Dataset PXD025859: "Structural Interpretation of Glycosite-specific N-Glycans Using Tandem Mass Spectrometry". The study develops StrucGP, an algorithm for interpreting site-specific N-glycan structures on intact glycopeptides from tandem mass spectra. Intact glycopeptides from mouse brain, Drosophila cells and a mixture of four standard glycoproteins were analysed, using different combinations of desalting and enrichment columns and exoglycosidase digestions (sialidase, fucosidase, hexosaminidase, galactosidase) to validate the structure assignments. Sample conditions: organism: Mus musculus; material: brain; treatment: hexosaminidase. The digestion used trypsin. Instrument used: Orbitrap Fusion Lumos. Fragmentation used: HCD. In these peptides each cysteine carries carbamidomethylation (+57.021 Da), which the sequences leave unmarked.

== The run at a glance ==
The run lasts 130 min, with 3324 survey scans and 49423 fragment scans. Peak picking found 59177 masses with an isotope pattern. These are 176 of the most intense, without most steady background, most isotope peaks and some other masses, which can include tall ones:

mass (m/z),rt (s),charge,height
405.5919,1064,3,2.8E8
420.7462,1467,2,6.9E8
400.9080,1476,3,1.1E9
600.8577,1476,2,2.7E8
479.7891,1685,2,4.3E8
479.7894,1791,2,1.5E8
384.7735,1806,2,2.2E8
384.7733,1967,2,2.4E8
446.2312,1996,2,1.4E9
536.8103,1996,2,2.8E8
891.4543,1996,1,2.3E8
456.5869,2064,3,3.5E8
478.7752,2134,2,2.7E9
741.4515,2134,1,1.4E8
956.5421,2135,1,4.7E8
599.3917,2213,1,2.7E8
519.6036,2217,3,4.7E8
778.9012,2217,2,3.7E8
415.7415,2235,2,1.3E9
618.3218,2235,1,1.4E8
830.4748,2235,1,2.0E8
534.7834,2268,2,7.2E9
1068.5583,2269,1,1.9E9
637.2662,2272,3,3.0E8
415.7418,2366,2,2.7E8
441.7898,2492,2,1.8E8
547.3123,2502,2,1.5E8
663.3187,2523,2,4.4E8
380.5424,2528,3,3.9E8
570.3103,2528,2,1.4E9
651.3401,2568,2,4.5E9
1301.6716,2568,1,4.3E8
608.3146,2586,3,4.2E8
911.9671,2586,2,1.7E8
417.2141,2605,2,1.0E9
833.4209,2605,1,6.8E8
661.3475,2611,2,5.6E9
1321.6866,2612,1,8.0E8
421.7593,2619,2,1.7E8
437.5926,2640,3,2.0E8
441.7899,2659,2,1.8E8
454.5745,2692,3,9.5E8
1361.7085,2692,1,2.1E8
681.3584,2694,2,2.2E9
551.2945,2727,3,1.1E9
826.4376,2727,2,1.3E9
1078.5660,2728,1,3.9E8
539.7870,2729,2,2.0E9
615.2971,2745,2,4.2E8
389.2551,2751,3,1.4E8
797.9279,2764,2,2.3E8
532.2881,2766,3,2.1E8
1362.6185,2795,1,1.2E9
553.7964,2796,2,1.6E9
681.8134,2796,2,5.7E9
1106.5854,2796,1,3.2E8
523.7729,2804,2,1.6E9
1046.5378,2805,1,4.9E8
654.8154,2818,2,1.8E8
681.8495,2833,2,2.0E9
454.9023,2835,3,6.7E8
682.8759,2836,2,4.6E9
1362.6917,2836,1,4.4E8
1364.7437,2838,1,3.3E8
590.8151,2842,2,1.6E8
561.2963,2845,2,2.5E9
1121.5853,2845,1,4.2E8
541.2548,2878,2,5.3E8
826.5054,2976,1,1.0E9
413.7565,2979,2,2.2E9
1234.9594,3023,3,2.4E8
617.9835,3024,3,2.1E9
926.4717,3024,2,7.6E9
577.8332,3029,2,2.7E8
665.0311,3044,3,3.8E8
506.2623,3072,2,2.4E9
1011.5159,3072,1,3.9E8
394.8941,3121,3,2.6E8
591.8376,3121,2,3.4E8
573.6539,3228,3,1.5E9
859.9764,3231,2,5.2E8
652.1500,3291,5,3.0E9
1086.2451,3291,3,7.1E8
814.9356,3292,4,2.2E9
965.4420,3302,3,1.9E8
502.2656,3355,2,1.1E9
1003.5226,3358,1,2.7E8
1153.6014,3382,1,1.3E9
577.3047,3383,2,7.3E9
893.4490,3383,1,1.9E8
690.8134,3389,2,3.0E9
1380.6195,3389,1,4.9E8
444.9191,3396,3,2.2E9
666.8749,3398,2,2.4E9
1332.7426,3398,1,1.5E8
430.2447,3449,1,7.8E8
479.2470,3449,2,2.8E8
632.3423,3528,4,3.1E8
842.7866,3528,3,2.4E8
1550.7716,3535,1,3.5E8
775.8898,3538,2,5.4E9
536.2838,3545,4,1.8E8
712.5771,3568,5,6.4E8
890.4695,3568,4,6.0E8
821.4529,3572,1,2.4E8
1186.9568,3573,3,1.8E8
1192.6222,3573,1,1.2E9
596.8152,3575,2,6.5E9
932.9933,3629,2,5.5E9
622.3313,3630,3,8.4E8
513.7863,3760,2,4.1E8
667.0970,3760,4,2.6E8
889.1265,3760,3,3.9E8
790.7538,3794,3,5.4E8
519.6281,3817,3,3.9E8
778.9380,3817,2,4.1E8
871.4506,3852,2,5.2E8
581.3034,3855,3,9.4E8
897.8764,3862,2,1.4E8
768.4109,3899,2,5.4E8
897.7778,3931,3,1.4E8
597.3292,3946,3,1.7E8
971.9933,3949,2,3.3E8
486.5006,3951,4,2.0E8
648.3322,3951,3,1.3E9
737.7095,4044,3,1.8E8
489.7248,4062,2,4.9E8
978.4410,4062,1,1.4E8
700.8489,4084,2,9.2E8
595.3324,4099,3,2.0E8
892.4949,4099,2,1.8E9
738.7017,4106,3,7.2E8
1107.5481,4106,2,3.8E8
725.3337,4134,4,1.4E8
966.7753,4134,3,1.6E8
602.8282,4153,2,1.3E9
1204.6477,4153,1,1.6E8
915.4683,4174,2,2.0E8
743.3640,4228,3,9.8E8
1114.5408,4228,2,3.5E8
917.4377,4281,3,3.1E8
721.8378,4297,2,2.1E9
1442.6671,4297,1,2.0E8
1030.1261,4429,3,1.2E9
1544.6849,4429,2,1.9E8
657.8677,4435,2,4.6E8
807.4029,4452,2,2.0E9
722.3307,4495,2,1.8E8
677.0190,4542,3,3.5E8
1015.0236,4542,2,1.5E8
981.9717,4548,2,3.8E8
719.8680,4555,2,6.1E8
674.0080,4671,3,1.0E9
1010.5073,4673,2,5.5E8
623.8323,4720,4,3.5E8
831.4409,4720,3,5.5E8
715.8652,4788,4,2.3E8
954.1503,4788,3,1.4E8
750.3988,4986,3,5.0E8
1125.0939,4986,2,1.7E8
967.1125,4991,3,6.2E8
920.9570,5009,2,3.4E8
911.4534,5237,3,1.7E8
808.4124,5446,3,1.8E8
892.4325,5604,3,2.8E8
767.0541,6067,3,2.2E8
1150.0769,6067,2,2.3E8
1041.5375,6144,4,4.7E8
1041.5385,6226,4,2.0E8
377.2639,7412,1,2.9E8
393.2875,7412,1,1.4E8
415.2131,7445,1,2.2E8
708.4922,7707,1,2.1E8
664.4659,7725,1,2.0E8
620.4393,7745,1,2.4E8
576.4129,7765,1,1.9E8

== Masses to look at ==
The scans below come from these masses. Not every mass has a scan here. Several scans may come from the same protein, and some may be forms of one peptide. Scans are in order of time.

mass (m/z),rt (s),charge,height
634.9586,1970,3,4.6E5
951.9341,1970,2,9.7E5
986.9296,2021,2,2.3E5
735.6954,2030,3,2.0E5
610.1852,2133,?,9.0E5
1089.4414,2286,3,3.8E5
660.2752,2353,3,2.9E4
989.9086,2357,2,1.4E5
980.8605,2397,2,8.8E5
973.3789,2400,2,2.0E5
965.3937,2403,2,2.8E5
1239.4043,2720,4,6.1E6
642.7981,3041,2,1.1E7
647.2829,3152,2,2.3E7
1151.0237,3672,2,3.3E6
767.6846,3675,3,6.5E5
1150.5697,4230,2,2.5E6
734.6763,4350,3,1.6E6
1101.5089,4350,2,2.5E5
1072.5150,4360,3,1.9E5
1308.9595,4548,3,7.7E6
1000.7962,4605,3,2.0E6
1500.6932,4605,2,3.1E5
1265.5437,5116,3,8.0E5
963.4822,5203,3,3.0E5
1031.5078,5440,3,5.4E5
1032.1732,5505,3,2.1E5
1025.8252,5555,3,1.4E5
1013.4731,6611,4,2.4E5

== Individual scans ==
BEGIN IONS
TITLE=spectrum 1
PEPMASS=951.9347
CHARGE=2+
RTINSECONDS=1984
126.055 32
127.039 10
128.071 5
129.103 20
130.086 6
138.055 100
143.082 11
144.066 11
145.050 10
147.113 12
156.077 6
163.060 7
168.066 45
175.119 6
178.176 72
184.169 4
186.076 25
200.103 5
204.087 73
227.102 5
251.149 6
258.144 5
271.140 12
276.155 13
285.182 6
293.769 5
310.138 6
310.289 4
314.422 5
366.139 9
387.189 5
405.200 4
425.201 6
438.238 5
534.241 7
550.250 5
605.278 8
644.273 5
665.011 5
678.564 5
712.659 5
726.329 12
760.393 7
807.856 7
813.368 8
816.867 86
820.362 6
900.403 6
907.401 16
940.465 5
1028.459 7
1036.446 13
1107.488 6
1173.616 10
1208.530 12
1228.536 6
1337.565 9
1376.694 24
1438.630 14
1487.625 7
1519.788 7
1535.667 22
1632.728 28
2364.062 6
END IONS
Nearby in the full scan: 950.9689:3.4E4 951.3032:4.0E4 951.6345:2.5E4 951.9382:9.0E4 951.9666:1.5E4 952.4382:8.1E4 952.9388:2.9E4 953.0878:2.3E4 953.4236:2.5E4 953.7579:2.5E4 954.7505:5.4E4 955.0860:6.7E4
Ranking:
#1 AAQPPTETAESSQAEEEK	firm, 99%
Annotated peaks:
129.103: y1-18
130.086: y1-17
143.082: b2
147.113: y1
258.144: y2-18
271.140: b3
276.155: y2
387.189: y3-18
405.200: y3
425.201: PPTE internal
534.241: y4
605.278: y5
807.856: y15-18^2
816.867: y15^2
820.362: y7
907.401: y8
1036.446: y9
1107.488: y10
1208.530: y11
1337.565: y12
1438.630: y13
1535.667: y14
1632.728: y15

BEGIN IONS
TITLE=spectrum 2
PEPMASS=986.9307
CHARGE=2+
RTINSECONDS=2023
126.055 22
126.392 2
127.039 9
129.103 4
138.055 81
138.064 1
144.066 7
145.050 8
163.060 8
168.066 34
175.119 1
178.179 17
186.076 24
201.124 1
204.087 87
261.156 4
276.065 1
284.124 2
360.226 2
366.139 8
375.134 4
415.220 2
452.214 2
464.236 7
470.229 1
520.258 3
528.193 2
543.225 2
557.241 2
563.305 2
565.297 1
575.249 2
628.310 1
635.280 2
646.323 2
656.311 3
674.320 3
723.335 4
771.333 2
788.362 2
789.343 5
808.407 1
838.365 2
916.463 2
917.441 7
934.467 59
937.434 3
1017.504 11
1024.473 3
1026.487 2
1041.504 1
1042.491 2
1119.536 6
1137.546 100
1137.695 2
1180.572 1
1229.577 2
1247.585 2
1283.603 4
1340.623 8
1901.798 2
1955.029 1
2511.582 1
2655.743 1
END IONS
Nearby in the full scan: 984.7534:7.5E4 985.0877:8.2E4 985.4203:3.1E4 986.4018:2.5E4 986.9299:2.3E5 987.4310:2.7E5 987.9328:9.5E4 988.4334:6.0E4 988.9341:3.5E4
Ranking:
#1 LSVDCVN(+1038.38)K	good, 90%
Annotated peaks:
129.103: y1-18
138.055: oxonium HexNAc fragment
144.066: oxonium HexNAc fragment
168.066: oxonium HexNAc-2H2O
186.076: oxonium HexNAc-H2O
201.124: b2
204.087: oxonium HexNAc
261.156: y2
276.065: DC internal
360.226: y3
366.139: oxonium HexHexNAc
375.134: VDC internal
415.220: b4
520.258: y4
528.193: oxonium Hex2HexNAc
557.241: b5-18
575.249: b5
635.280: y5
646.323: a6
656.311: b6-18
674.320: b6
771.333: b7-17
788.362: b7
934.467: Y0
1137.546: Y1
1283.603: Y1+Fuc
1340.623: Y2

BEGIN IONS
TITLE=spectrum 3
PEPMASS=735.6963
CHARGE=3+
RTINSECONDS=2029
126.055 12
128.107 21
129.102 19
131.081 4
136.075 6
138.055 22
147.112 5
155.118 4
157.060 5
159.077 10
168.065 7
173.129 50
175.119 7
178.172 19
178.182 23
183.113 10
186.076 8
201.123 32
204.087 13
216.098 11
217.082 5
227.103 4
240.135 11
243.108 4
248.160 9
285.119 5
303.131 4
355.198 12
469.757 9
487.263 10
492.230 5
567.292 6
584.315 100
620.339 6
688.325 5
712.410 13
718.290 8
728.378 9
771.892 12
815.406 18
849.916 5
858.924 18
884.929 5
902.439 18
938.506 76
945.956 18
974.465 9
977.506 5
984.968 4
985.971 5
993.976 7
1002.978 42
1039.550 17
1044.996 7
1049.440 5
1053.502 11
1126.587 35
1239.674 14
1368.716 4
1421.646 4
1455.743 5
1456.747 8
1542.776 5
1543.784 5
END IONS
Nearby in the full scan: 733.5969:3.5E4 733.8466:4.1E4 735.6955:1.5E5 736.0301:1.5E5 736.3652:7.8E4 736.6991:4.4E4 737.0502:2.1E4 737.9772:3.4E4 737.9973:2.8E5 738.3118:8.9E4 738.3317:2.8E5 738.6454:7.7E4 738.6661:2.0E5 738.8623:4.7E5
Ranking:
#1 VTGGSSSSSSELSTPEKPPSQR	firm, 99%
Annotated peaks:
131.081: TG-28 internal
159.077: TG internal
173.129: a2
175.119: y1
183.113: b2-18
201.123: b2
216.098: SQ internal
217.082: SE internal
227.103: PE internal
240.135: b3-18
303.131: TGGS internal
355.198: PEK internal
469.757: y8^2
487.263: y4
567.292: y5-17
584.315: y5
620.339: y11^2
712.410: y6
728.378: y13^2
771.892: y14^2
815.406: y15^2
849.916: y16-18^2
858.924: y16^2
902.439: y17^2
938.506: y8
945.956: y18^2
974.465: y19^2
993.976: y20-18^2
1002.978: y20^2
1039.550: y9
1044.996: y21-17^2
1053.502: y21^2
1126.587: y10
1239.674: y11
1368.716: y12
1455.743: y13
1456.747: y13 isotope
1542.776: y14
1543.784: y14 isotope

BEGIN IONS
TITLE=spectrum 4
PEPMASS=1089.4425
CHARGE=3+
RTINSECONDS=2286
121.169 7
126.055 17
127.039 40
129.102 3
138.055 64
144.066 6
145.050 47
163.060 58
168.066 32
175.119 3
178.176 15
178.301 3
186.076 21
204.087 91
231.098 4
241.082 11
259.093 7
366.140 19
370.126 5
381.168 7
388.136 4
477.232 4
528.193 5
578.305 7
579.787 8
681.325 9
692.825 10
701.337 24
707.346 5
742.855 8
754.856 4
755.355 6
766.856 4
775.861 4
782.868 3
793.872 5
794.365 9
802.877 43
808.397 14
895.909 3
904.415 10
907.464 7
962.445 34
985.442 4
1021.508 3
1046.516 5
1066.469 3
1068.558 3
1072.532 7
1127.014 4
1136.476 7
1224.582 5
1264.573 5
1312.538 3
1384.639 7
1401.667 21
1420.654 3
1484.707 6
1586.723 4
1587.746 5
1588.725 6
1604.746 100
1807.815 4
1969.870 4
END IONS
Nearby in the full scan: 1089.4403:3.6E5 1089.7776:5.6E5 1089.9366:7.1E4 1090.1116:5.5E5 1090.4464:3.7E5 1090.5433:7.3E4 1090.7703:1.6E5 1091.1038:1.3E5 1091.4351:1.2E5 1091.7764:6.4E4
Ranking:
#1 WGHN(+1864.63)VTEFQQR	good, 90%
Annotated peaks:
138.055: oxonium HexNAc fragment
144.066: oxonium HexNAc fragment
168.066: oxonium HexNAc-2H2O
175.119: y1
186.076: oxonium HexNAc-H2O
204.087: oxonium HexNAc
231.098: TE internal
366.140: oxonium HexHexNAc
381.168: b3
477.232: VTEF internal
528.193: oxonium Hex2HexNAc
578.305: y4
579.787: y9^2
701.337: Y0^2
707.346: y5
802.877: Y1^2
808.397: y6
904.415: Y2^2
907.464: y7
985.442: Y3^2
1021.508: y8
1066.469: Y4^2
1401.667: Y0
1604.746: Y1
1807.815: Y2
1969.870: Y3

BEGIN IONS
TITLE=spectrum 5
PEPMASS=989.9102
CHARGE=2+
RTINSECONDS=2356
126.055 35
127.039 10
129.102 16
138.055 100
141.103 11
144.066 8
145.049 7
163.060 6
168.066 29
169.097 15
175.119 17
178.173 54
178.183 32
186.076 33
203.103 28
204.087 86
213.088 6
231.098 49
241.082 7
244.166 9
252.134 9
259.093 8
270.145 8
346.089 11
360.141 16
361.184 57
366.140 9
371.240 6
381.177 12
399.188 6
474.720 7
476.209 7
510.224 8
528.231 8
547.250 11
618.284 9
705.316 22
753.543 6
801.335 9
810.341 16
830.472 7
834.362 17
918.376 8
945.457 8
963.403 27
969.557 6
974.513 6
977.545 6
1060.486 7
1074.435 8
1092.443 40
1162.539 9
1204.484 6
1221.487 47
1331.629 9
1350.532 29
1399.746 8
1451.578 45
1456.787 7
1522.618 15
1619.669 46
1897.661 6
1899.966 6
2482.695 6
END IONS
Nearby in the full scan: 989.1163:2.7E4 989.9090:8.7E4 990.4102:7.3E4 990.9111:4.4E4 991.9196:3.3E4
Ranking:
#1 TEEPATEEEEESAADGER	firm, 99%
Annotated peaks:
141.103: PA-28 internal
169.097: PA internal
175.119: y1
203.103: a2
213.088: b2-18
231.098: b2
241.082: EE-18 internal
252.134: PAT-18 internal
259.093: EE internal
270.145: PAT internal
360.141: b3
361.184: y3
399.188: EPAT internal
476.209: y4
510.224: b5-18
528.231: b5
547.250: y5
618.284: y6
705.316: y7
801.335: y15-18^2
810.341: y15^2
834.362: y8
963.403: y9
1074.435: y10-18
1092.443: y10
1221.487: y11
1350.532: y12
1451.578: y13
1522.618: y14
1619.669: y15

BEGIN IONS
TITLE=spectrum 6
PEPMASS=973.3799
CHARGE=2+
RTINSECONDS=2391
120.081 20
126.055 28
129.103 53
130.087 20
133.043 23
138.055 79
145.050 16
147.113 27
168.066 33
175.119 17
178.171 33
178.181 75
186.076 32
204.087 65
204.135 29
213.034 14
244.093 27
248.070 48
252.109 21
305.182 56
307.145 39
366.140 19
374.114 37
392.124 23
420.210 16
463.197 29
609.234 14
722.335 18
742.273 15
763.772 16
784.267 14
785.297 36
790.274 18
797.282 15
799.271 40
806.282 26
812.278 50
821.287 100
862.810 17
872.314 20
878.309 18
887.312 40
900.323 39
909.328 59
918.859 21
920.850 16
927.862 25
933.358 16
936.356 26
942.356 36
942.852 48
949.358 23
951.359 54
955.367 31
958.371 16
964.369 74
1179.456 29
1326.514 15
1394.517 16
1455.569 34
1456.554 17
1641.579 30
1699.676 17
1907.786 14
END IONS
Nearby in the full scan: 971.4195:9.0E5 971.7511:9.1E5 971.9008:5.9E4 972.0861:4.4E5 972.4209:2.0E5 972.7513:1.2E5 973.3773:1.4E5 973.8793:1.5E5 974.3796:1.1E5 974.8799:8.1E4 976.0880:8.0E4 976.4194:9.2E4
Ranking: unidentified

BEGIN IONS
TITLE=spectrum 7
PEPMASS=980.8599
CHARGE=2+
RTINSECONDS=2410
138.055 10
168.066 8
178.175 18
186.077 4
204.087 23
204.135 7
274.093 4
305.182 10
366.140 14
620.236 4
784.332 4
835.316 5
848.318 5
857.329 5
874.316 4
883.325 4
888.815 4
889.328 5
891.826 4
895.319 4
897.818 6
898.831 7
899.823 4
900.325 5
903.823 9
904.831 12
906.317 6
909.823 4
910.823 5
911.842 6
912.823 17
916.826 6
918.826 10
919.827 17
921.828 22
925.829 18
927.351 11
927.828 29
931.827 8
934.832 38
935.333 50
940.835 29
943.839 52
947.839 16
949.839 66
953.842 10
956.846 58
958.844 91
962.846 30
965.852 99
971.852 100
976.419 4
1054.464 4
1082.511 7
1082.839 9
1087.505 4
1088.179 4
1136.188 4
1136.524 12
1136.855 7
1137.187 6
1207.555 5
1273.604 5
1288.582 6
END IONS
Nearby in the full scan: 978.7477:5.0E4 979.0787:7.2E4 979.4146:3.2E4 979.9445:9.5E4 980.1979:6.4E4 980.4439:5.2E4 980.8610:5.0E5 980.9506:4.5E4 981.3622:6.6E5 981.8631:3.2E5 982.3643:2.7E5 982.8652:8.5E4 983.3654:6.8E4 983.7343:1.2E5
Ranking: no confident match

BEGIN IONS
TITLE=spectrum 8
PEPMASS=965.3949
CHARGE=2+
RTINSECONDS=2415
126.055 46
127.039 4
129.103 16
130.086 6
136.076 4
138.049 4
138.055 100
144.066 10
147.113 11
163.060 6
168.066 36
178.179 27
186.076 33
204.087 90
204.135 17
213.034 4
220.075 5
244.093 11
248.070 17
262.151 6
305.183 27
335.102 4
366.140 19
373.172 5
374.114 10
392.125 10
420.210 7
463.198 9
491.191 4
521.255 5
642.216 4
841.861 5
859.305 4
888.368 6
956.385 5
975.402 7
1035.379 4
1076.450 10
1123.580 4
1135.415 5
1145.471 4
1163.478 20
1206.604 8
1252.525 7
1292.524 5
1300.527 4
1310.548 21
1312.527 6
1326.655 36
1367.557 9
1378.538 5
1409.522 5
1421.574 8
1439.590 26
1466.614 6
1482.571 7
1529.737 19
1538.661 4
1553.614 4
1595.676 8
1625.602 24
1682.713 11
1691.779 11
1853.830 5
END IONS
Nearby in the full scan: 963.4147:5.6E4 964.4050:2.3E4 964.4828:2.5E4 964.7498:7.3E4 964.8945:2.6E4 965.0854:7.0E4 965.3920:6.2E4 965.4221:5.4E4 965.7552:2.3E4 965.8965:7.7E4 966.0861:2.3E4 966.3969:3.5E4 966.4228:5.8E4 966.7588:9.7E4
Ranking: no confident match

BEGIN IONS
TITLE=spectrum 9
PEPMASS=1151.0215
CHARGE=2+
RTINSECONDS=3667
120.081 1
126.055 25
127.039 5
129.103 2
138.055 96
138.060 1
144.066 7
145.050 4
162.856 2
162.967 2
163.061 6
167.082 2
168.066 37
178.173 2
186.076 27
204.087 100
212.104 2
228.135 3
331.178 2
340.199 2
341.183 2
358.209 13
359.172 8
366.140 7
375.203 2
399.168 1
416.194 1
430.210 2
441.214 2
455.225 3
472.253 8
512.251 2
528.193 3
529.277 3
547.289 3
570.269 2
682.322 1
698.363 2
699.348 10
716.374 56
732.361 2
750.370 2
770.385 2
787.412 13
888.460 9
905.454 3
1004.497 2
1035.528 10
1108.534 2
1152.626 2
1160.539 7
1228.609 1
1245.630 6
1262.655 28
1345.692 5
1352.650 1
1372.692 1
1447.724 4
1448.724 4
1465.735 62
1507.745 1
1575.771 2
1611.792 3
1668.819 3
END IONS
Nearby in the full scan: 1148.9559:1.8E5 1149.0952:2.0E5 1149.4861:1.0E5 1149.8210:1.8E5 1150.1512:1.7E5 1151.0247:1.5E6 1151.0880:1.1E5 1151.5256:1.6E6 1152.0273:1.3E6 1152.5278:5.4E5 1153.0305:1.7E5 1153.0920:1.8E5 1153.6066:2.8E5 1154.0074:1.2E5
Ranking:
#1 IN(+1038.38)FTAPFNPNK	good, 90%
Annotated peaks:
120.081: immonium F
129.103: y1-18
138.055: oxonium HexNAc fragment
144.066: oxonium HexNAc fragment
168.066: oxonium HexNAc-2H2O
186.076: oxonium HexNAc-H2O
204.087: oxonium HexNAc
212.104: NP internal
228.135: b2
340.199: y3-18
341.183: y3-17
358.209: y3
359.172: PFN internal
366.140: oxonium HexHexNAc
375.203: b3
430.210: APFN internal
455.225: y4-17
472.253: y4
528.193: oxonium Hex2HexNAc
529.277: b5-18
547.289: b5
570.269: PFNPN internal
699.348: y6-17
716.374: y6
770.385: y7-17
787.412: y7
888.460: y8
905.454: b8
1035.528: y9
1262.655: Y0
1465.735: Y1
1611.792: Y1+Fuc
1668.819: Y2

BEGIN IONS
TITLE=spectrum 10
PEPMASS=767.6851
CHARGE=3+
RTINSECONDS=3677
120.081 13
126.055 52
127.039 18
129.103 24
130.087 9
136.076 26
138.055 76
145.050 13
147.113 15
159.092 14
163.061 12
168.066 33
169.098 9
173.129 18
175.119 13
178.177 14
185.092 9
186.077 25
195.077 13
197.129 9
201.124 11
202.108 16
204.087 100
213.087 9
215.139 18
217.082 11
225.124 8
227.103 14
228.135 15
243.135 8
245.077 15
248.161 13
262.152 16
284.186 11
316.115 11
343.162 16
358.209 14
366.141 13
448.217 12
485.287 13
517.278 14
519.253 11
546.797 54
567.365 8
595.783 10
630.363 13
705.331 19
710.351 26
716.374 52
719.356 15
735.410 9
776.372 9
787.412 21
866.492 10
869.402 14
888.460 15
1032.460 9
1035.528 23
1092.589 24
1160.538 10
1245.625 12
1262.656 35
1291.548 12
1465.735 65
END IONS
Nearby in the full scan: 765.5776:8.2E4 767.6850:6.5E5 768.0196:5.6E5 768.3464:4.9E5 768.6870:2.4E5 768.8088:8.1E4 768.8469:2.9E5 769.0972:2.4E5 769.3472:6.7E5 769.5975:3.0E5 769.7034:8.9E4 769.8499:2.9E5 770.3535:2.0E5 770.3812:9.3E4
Ranking:
#1 INFTAPFNPNK plus an N-glycan near 1038 Da; its composition is open	good, 90%
Annotated peaks:
120.081: immonium F
129.103: y1-18
130.087: y1-17
138.055: oxonium HexNAc fragment
147.113: y1
168.066: oxonium HexNAc-2H2O
169.098: AP internal
186.077: oxonium HexNAc-H2O
204.087: oxonium HexNAc
228.135: b2
358.209: y3
366.141: oxonium HexHexNAc
716.374: y6
787.412: y7
888.460: y8
1035.528: y9
1262.656: Y0
1465.735: Y1

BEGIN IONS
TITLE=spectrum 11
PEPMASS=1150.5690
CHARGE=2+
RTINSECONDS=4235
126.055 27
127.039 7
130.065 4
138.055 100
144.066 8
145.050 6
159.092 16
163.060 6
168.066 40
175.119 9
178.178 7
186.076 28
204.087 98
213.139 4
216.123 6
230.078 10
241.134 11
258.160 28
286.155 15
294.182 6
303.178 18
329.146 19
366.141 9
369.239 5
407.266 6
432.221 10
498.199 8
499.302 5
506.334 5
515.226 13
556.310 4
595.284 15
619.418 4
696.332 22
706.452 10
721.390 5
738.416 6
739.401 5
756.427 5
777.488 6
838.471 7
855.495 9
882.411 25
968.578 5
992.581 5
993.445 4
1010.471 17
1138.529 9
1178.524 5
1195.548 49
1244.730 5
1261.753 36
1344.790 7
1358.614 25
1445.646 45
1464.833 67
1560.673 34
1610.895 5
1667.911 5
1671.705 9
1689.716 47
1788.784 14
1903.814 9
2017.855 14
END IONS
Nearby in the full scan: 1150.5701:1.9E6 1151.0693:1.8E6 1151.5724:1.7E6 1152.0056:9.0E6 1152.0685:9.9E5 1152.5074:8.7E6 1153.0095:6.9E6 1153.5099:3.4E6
Ranking:
#1 LGVTN(+1038.38)ASLVLFK	good, 90%
Annotated peaks:
138.055: oxonium HexNAc fragment
144.066: oxonium HexNAc fragment
168.066: oxonium HexNAc-2H2O
186.076: oxonium HexNAc-H2O
204.087: oxonium HexNAc
294.182: y2
366.141: oxonium HexHexNAc
407.266: y3
506.334: y4
556.310: b6
619.418: y5
706.452: y6
738.416: b8-18
739.401: b8-17
756.427: b8
777.488: y7
838.471: b9-17
855.495: b9
968.578: b10
992.581: y9
1261.753: Y0
1464.833: Y1
1610.895: Y1+Fuc
1667.911: Y2

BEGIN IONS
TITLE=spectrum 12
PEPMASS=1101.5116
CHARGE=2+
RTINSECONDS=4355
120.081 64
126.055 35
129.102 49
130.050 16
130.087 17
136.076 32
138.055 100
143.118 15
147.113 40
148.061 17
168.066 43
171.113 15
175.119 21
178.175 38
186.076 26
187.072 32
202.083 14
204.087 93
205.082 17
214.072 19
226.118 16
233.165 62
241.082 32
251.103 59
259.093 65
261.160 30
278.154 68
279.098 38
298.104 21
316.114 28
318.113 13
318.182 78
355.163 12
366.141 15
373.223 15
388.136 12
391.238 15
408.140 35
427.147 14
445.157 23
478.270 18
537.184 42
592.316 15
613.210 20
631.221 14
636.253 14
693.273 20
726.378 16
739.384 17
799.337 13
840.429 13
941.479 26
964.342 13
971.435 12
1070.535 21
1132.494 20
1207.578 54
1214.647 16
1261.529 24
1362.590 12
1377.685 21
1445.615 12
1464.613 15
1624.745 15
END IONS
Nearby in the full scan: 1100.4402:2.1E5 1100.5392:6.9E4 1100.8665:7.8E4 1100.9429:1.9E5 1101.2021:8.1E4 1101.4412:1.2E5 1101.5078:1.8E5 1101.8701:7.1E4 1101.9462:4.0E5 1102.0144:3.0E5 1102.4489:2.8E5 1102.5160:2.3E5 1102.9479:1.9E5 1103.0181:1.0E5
Ranking:
#1 FLGMESCGIHETTFNSIMK	firm, 99%
Annotated peaks:
120.081: immonium F
129.102: y1-18
130.087: y1-17
147.113: y1
233.165: a2
261.160: b2
278.154: y2
318.113: GME internal
318.182: b3
391.238: y3
478.270: y4
592.316: y5
739.384: y6
840.429: y7
941.479: y8
971.435: y17^2
1132.494: b10
1207.578: y10
1261.529: b11
1362.590: b12
1377.685: y12
1445.615: b13-18
1624.745: y14

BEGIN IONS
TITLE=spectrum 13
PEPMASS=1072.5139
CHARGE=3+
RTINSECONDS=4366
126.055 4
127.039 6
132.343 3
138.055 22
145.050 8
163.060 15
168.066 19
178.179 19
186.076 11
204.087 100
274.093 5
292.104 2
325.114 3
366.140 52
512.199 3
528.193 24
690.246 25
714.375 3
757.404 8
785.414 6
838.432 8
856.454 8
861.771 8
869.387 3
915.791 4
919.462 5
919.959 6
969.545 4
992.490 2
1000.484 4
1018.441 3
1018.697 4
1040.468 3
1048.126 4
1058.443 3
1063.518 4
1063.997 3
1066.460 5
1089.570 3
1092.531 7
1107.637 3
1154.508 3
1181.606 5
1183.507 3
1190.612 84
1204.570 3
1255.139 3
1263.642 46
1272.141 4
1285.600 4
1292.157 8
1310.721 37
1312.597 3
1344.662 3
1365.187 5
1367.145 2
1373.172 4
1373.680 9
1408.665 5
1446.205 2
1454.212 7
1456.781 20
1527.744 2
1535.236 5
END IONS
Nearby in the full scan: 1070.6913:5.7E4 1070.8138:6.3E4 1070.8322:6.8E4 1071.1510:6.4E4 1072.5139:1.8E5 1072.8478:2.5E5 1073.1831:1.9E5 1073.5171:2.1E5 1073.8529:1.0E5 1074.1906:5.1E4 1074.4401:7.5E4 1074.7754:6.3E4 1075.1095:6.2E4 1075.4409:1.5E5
Ranking:
#1 ELSQWHNLTVIAAEINNPK, glycosylated (about 1038 Da of glycan, composition uncertain)	good, 90%
Annotated peaks:
138.055: oxonium HexNAc fragment
168.066: oxonium HexNAc-2H2O
186.076: oxonium HexNAc-H2O
204.087: oxonium HexNAc
366.140: oxonium HexHexNAc
512.199: oxonium HexHexNAcFuc
528.193: oxonium Hex2HexNAc
714.375: y6
785.414: y7
838.432: y8-18
856.454: y8
861.771: Y2^3
915.791: Y3^3
969.545: y9
1092.531: b9-17
1190.612: b10-18
1263.642: Y1+Fuc^2
1292.157: Y2^2
1365.187: Y2+Fuc^2
1373.172: Y3^2
1373.680: Y3^2 isotope
1454.212: Y4^2
1535.236: Y5^2

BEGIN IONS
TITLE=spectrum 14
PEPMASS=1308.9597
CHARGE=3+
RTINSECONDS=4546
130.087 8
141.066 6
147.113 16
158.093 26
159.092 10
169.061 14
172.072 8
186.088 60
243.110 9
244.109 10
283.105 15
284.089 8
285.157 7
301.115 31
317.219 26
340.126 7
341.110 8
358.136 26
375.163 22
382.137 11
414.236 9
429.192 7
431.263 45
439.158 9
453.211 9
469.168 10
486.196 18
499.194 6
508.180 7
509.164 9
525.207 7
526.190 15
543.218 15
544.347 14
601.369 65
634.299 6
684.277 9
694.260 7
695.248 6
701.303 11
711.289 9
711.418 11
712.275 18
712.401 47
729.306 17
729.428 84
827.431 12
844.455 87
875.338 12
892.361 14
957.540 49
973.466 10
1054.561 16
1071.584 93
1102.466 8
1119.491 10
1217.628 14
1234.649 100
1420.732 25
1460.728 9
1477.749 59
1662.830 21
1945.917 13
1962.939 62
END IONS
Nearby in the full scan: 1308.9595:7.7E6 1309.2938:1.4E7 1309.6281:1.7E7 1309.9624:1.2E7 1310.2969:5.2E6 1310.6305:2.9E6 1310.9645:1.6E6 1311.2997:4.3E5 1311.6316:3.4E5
Ranking:
#1 (-17.03)-QLQQSDCQNSLMKRVFDTYM(+15.99)LFFQVNQSASALK	speculative, 35%
#2 (-17.03)-QLQQSDCQNSLM(+15.99)KRVFDTYMLFFQVNQSASALK	speculative, 25%
#3 DGYISHRELGDCM(+15.99)RTLGYMPTEMELLEVSQHIK	speculative, 15%
Annotated peaks (top candidate):
130.087: y1-17
147.113: y1
1420.732: y24^2
1477.749: y25^2
1962.939: parent^2

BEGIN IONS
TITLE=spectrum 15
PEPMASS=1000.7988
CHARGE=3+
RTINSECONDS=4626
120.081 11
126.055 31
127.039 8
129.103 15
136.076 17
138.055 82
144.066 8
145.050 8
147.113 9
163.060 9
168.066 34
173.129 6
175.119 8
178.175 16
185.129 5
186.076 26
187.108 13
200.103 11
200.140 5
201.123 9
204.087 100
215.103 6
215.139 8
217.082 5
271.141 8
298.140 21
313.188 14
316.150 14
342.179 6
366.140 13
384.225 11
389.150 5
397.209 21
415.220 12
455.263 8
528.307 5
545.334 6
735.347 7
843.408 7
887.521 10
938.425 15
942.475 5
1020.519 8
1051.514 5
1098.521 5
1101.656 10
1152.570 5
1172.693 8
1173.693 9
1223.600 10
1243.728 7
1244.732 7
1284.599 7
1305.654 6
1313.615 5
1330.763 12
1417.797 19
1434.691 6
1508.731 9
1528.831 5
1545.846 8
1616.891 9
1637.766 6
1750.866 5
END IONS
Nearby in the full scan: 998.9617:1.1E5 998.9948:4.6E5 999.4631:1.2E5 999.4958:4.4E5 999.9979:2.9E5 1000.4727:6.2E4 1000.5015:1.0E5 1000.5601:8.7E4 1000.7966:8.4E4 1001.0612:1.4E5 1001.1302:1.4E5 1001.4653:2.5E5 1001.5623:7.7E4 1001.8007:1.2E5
Ranking: no reliable match

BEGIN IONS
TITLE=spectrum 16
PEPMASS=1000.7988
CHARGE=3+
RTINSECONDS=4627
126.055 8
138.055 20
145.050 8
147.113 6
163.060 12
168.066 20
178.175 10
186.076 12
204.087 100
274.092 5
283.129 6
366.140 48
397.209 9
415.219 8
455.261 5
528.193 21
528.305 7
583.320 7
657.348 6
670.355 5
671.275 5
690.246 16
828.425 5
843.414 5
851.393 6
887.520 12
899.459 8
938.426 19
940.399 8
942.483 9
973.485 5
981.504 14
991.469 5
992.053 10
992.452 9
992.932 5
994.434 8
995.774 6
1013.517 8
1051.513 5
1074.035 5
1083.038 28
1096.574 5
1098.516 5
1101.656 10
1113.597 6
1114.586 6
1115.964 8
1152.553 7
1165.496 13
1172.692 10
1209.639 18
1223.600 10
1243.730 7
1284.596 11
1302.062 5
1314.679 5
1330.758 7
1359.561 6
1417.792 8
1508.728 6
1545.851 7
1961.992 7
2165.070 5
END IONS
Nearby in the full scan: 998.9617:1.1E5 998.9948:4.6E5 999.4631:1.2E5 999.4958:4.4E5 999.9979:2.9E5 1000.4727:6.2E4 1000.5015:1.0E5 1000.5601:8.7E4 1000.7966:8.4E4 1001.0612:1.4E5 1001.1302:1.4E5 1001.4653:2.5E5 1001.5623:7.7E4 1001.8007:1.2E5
Ranking:
#1 DVTVIEGEVATISCQVNK, glycosylated (about 1038 Da of glycan, composition uncertain)	good, 90%
Annotated peaks:
138.055: oxonium HexNAc fragment
147.113: y1
168.066: oxonium HexNAc-2H2O
186.076: oxonium HexNAc-H2O
204.087: oxonium HexNAc
366.140: oxonium HexHexNAc
397.209: b4-18
415.219: b4
528.193: oxonium Hex2HexNAc
528.305: b5
657.348: b6
843.414: b8
942.483: b9
981.504: Y0^2
1013.517: b10
1083.038: Y1^2
1209.639: b12-18
1314.679: b13
1961.992: Y0
2165.070: Y1

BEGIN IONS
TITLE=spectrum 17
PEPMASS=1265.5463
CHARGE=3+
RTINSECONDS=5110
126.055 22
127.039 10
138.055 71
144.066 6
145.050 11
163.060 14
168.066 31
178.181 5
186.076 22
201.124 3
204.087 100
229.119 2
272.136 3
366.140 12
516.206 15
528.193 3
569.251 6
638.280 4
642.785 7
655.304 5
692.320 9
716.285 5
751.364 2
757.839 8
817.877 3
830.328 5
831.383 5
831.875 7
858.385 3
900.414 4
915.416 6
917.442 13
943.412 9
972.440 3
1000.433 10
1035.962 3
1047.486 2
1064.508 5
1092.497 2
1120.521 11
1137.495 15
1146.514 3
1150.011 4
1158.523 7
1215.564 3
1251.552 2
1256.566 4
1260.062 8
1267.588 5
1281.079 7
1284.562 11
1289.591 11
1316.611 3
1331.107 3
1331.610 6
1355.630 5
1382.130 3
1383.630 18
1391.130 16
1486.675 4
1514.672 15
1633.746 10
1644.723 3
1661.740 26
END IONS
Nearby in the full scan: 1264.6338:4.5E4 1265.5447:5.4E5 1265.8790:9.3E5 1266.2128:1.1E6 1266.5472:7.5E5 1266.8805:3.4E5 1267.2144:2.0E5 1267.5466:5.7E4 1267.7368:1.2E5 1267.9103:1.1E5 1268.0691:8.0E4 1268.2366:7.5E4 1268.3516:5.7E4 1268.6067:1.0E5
Ranking:
#1 VPTEEEDGSSLEADMECPNQRPTESSDVDANEKK selected as M+1	speculative, 25%
#2 DLEPWDAGELTASEELELENDVSN(+0.98)GWDPNDMFR	speculative, 15%
#3 DLEPWDAGELTASEELELEN(+0.98)DVSNGWDPNDMFR	speculative, 10%
Annotated peaks (top candidate):
900.414: y16-18^2
1092.497: y10
1382.130: y24^2

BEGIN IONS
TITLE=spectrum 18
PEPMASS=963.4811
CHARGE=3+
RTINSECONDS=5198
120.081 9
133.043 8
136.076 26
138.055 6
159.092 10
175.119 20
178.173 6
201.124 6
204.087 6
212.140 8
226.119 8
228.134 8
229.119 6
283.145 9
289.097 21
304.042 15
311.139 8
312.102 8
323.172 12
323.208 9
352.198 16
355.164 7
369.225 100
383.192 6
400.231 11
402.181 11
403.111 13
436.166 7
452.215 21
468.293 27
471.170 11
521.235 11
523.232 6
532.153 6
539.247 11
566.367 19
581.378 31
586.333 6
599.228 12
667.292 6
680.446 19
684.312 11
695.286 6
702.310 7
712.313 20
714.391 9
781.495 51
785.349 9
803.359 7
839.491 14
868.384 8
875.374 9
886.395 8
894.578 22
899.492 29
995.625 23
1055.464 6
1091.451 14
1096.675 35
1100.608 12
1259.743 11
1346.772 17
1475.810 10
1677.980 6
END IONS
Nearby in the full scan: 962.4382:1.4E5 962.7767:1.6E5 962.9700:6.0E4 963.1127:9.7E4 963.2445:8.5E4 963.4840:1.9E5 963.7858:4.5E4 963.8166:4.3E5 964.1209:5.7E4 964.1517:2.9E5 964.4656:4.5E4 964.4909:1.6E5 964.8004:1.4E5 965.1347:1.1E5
Ranking:
#1 YFCQLYTDPPQESYTTITVLVPPR	firm, 99%
Annotated peaks:
120.081: immonium F
133.043: immonium C(cam)
136.076: immonium Y
175.119: y1
201.124: TV internal
226.119: PQ internal
283.145: a2
289.097: CQ internal
311.139: b2
323.172: PPQ internal
352.198: y3-17
355.164: PQE internal
369.225: y3
402.181: CQL internal
436.166: FCQ internal
452.215: PPQE internal
468.293: y4
471.170: b3
539.247: PPQES internal
581.378: y5
599.228: b4
680.446: y6
695.286: b5-17
702.310: PPQESY internal
712.313: b5
781.495: y7
875.374: b6
894.578: y8
899.492: y16^2
995.625: y9
1091.451: b8
1096.675: y10
1259.743: y11
1346.772: y12
1475.810: y13

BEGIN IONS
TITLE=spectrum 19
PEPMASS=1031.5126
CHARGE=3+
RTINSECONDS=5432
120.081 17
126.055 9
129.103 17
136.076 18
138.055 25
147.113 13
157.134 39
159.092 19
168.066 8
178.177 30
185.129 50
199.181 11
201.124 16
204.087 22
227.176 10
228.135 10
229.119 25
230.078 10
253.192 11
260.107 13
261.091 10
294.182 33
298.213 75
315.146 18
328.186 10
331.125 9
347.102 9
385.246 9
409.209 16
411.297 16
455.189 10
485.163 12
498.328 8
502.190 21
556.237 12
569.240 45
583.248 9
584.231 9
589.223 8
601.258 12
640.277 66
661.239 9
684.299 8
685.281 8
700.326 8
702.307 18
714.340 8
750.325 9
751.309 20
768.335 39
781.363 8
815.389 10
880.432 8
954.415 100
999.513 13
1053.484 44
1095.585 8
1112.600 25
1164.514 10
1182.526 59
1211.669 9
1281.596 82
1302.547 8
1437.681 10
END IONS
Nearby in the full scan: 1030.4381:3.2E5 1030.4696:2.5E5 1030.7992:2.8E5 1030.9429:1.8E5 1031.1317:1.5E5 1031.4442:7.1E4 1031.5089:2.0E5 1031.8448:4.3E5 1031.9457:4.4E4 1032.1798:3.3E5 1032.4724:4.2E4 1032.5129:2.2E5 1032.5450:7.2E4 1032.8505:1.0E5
Ranking:
#1 AILLSSDGQNLVTGGDNGVVEVWQACDFK	firm, 99%
Annotated peaks:
120.081: immonium F
129.103: y1-18
147.113: y1
157.134: a2
159.092: immonium W
185.129: b2
199.181: IL-28 internal
201.124: LS internal
227.176: IL internal
228.135: NL internal
229.119: VE internal
230.078: DN internal
294.182: y2
298.213: b3
315.146: WQ internal
328.186: VVE internal
331.125: TGGD internal
347.102: ACD internal
409.209: y3
411.297: b4
498.328: b5
569.240: y4
583.248: y9-17^2
640.277: y5
750.325: y6-18
751.309: y6-17
768.335: y6
954.415: y7
999.513: b10
1053.484: y8
1112.600: b11
1164.514: y9-18
1182.526: y9
1211.669: b12
1281.596: y10
1437.681: y12

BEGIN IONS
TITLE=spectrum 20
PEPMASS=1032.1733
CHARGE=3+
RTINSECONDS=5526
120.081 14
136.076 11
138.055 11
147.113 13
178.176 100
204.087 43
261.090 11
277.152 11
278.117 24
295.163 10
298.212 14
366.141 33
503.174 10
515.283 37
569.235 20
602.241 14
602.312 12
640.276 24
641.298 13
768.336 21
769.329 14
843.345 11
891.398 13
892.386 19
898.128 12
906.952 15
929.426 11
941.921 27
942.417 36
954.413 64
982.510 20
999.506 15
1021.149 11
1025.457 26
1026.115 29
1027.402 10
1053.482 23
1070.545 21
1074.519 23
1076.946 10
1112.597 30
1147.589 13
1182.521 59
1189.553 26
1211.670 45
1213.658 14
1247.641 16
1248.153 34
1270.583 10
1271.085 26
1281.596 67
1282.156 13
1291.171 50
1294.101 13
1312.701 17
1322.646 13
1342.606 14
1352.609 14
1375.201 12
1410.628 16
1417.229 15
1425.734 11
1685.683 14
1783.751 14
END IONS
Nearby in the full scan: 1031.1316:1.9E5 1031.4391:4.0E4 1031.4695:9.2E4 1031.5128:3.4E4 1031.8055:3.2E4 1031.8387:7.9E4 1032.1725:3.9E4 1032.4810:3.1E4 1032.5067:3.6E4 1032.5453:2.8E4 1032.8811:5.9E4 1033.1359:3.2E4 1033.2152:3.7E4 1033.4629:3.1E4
Ranking:
#1 AILLSSDGQNLVTGGDN(+0.98)GVVEVWQACDFK selected as M+1	good, 90%
Annotated peaks:
120.081: immonium F
147.113: y1
277.152: y2-17
298.212: b3
569.235: y4
640.276: y5
641.298: y10^2
768.336: y6
891.398: y16^2
941.921: y17^2
942.417: y17^2 isotope
954.413: y7
999.506: b10
1053.482: y8
1112.597: b11
1182.521: y9
1211.670: b12
1281.596: y10
1312.701: b13

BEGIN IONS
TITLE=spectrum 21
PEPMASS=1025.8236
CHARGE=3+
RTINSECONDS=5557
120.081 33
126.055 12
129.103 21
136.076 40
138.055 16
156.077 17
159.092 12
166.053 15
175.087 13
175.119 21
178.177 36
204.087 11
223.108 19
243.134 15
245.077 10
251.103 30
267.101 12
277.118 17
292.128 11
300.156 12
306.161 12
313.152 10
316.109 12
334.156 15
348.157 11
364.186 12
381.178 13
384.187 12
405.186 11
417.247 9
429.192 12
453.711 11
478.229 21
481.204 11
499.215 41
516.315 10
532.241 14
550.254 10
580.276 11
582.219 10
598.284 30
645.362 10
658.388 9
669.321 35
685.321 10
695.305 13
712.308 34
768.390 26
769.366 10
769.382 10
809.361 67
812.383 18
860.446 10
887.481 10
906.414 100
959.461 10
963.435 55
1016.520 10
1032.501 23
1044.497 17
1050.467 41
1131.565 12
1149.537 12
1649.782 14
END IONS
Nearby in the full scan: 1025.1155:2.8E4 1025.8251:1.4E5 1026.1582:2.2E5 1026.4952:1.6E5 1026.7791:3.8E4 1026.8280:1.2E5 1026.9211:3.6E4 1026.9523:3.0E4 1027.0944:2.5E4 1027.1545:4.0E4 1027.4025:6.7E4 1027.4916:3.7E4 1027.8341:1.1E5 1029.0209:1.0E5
Ranking:
#1 SYIEGYVPSQADVAVFEAVSGPPPADLCH	good, 90%
Annotated peaks:
120.081: immonium F
136.076: immonium Y
156.077: y1
223.108: a2
243.134: IE internal
251.103: b2
277.118: FE internal
300.156: IEG internal
313.152: PSQ internal
316.109: y2
348.157: FEA internal
364.186: b3
381.178: PPAD internal
384.187: PSQA internal
405.186: y7^2
417.247: VAVF internal
429.192: y3
453.711: y8^2
478.229: PPPAD internal
499.215: PSQAD internal
532.241: b5-18
550.254: b5
598.284: PSQADV internal
695.305: b6-18
712.308: y6
809.361: y7
812.383: b7
906.414: y8
963.435: y9
1050.467: y10
1149.537: y11

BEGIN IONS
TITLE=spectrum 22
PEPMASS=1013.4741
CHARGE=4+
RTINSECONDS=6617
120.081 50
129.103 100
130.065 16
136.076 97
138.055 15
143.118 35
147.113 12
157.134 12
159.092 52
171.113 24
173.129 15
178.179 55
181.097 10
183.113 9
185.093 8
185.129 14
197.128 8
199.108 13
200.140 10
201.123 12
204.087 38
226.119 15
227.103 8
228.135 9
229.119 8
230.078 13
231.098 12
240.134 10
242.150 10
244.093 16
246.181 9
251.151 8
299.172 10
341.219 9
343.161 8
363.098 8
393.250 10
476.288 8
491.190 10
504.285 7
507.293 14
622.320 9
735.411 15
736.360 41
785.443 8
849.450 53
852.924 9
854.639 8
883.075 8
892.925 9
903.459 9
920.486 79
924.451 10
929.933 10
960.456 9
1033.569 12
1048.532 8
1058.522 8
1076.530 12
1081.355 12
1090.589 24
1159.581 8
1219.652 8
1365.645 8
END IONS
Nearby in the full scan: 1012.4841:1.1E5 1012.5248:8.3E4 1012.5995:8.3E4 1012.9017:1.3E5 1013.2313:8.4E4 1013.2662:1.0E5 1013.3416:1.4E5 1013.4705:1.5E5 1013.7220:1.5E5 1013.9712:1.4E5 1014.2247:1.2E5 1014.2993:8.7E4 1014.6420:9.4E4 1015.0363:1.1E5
Ranking: unassigned
A peptide near this m/z would explain some peaks: GILGYTEDQVVSCDFNSNSHSSTFDAGAGIALNDNFVK (4+, m/z 1013.22): y1 147.113, b2 171.113, y2 246.181, b4 341.219, y3 393.250, b5 504.285, y4 507.293, y5 622.320, y6 736.360, y7 849.450, y8 920.486, y9 1033.569, b10 1076.530, y10 1090.589

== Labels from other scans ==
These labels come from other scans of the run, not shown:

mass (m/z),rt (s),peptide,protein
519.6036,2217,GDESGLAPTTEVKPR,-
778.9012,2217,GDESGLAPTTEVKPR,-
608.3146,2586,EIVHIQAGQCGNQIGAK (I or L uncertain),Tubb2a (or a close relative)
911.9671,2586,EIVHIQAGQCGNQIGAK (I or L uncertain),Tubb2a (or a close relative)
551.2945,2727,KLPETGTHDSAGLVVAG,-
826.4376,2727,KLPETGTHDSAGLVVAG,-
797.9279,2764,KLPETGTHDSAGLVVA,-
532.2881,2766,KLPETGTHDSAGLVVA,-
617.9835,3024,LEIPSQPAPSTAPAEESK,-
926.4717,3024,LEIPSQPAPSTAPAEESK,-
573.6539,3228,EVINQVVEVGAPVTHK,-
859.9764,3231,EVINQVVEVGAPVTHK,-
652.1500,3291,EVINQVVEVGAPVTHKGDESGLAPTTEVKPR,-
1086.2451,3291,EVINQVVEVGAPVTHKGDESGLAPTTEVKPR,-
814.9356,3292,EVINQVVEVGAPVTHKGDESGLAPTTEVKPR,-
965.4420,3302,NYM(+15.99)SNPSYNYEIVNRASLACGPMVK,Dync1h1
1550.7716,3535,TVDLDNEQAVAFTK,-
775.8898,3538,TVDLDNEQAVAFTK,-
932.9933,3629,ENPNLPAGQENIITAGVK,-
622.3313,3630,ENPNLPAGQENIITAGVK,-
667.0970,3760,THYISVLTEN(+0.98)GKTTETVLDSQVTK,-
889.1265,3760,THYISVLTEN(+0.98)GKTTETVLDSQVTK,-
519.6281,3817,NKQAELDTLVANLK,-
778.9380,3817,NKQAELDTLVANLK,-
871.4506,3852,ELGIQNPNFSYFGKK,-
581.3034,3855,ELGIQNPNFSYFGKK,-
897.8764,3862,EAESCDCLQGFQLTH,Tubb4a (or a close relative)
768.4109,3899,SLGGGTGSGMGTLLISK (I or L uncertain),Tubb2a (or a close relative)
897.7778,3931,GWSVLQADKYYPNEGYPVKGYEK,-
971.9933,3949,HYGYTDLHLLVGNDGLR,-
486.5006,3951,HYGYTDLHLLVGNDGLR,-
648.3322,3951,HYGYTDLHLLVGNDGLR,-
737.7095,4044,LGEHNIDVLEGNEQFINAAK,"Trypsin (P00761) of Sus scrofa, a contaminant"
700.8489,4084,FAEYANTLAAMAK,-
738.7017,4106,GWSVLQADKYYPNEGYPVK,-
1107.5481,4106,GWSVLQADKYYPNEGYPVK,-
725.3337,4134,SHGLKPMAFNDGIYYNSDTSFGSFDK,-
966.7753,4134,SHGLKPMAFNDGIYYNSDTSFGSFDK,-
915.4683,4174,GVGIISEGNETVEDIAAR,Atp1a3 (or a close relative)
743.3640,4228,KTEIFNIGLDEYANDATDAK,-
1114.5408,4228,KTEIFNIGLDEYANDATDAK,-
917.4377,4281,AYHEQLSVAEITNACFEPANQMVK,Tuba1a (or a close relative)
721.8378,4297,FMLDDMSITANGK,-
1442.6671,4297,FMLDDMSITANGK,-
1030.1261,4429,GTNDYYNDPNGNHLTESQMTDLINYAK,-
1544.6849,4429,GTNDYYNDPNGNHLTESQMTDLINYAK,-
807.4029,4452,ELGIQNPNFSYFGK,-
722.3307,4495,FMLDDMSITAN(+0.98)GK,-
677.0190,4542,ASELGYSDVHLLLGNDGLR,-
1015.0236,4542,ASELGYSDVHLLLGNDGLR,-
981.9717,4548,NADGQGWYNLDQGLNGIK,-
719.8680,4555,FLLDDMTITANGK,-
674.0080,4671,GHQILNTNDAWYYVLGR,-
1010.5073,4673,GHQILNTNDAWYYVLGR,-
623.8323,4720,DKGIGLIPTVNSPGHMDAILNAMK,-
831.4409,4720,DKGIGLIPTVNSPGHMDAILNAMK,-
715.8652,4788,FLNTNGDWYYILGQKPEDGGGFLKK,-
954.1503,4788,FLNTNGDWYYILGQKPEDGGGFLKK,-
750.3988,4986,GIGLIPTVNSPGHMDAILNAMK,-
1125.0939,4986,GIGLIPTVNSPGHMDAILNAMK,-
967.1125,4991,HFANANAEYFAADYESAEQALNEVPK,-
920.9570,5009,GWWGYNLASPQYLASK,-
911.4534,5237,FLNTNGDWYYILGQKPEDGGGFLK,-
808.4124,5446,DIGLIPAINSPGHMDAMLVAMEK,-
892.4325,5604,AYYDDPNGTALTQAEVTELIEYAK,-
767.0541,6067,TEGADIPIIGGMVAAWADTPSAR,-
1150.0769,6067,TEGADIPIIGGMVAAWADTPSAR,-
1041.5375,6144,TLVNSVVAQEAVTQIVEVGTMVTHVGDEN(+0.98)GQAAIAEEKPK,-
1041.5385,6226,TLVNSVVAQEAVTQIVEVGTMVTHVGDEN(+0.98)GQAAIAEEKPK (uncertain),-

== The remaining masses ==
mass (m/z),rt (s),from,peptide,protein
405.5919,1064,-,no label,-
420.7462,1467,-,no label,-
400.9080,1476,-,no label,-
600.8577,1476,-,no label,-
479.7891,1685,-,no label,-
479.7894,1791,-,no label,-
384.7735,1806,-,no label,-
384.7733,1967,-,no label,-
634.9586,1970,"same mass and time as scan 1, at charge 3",AAQPPTETAESSQAEEEK,Gap43
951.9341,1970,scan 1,AAQPPTETAESSQAEEEK,Gap43
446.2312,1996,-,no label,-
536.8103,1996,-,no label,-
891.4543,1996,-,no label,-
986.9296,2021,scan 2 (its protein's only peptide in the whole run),LSVDCVN(+1038.38)K,Synpr (rests on one peptide)
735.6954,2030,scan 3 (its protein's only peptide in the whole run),VTGGSSSSSSELSTPEKPPSQR,Tsc1 (rests on one peptide)
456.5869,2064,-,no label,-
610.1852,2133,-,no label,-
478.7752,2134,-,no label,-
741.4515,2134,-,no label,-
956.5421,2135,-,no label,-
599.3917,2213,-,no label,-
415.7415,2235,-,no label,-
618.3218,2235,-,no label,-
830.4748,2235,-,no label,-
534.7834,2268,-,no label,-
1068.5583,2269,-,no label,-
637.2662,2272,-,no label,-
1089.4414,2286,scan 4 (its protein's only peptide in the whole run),WGHN(+1864.63)VTEFQQR,Ero1a (rests on one peptide)
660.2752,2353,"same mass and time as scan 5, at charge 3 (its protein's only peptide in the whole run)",TEEPATEEEEESAADGER,Strip2 (rests on one peptide)
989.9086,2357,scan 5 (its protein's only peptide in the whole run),TEEPATEEEEESAADGER,Strip2 (rests on one peptide)
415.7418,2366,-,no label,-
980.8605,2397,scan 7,no label,-
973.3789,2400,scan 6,no label,-
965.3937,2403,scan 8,no label,-
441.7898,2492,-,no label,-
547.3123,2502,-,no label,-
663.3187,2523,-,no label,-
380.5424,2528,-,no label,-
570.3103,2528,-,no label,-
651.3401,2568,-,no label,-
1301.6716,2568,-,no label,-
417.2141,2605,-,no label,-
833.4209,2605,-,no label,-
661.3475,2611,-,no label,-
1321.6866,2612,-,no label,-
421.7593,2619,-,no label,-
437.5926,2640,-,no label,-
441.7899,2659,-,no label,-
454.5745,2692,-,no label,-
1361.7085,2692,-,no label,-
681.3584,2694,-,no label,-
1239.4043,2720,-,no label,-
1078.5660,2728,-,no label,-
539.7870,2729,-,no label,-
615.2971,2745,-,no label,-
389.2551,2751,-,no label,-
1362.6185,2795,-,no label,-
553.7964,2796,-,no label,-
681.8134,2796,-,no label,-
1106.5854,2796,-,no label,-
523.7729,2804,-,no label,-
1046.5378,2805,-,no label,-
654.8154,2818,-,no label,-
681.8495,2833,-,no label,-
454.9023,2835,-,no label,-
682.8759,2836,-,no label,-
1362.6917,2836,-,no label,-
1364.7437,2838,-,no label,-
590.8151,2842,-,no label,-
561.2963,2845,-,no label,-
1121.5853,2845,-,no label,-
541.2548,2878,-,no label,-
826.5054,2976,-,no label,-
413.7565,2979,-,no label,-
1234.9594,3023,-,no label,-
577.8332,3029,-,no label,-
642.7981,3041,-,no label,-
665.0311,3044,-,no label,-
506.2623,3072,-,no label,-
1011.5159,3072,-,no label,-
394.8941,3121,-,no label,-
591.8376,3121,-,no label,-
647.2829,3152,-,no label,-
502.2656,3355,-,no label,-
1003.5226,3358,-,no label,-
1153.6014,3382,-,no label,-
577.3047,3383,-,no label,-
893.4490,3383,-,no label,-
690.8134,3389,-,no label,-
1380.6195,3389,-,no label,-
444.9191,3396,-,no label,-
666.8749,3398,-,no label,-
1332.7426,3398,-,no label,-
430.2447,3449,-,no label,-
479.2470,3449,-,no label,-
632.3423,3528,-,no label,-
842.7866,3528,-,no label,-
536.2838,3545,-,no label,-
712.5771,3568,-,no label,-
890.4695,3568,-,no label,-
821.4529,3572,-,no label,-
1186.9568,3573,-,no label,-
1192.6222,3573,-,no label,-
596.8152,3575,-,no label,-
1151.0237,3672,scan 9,IN(+1038.38)FTAPFNPNK,Grm3
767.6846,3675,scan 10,"INFTAPFNPNK, glycosylated (about 1038 Da of glycan, composition uncertain)",Grm3
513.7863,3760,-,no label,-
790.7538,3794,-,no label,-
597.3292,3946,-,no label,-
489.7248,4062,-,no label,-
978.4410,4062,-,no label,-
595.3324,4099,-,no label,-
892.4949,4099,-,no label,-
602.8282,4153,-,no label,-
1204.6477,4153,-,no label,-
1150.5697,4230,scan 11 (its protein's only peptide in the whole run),LGVTN(+1038.38)ASLVLFK,Lsamp (rests on one peptide)
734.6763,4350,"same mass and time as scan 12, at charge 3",FLGMESCGIHETTFNSIMK,Actg1 (or a close relative)
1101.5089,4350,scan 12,FLGMESCGIHETTFNSIMK,Actg1 (or a close relative)
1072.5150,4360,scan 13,"ELSQWHNLTVIAAEINNPK with an N-glycan of about 1038 Da, composition not settled",Cdh10
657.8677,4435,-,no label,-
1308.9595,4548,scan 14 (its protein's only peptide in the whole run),(-17.03)-QLQQSDCQNSLMKRVFDTYM(+15.99)LFFQVNQSASALK (only a guess),"Dock10, if the peptide is right (rests on one peptide)"
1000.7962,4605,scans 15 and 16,"DVTVIEGEVATISCQVNK with an N-glycan of about 1038 Da, composition not settled",Cadm1
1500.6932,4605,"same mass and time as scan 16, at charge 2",DVTVIEGEVATISCQVNK carrying about 1038 Da of N-glycan of unsettled composition,Cadm1
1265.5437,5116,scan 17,VPTEEEDGSSLEADMECPNQRPTESSDVDANEKK selected as M+1 (only a guess),-
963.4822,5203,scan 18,YFCQLYTDPPQESYTTITVLVPPR,Cadm1
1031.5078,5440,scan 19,AILLSSDGQNLVTGGDNGVVEVWQACDFK,Nbea
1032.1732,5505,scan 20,AILLSSDGQNLVTGGDN(+0.98)GVVEVWQACDFK selected as M+1,Nbea
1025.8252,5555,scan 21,SYIEGYVPSQADVAVFEAVSGPPPADLCH,Eef1b
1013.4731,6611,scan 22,no label,-
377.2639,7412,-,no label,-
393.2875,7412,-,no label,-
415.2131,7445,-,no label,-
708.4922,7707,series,"likely a PEG-type polymer or detergent, in a series 44.026 Da apart in neutral mass",-
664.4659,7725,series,"likely a PEG-type polymer or detergent, in a series 44.026 Da apart in neutral mass",-
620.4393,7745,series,"likely a PEG-type polymer or detergent, in a series 44.026 Da apart in neutral mass",-
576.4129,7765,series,"likely a PEG-type polymer or detergent, in a series 44.026 Da apart in neutral mass",-

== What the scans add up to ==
- Scans 16 and 18: 2 peptides of Cell adhesion molecule 1 (Cadm1, Q8R5M8). These scans cover residues 54-71 and 125-148 of its 456 residues.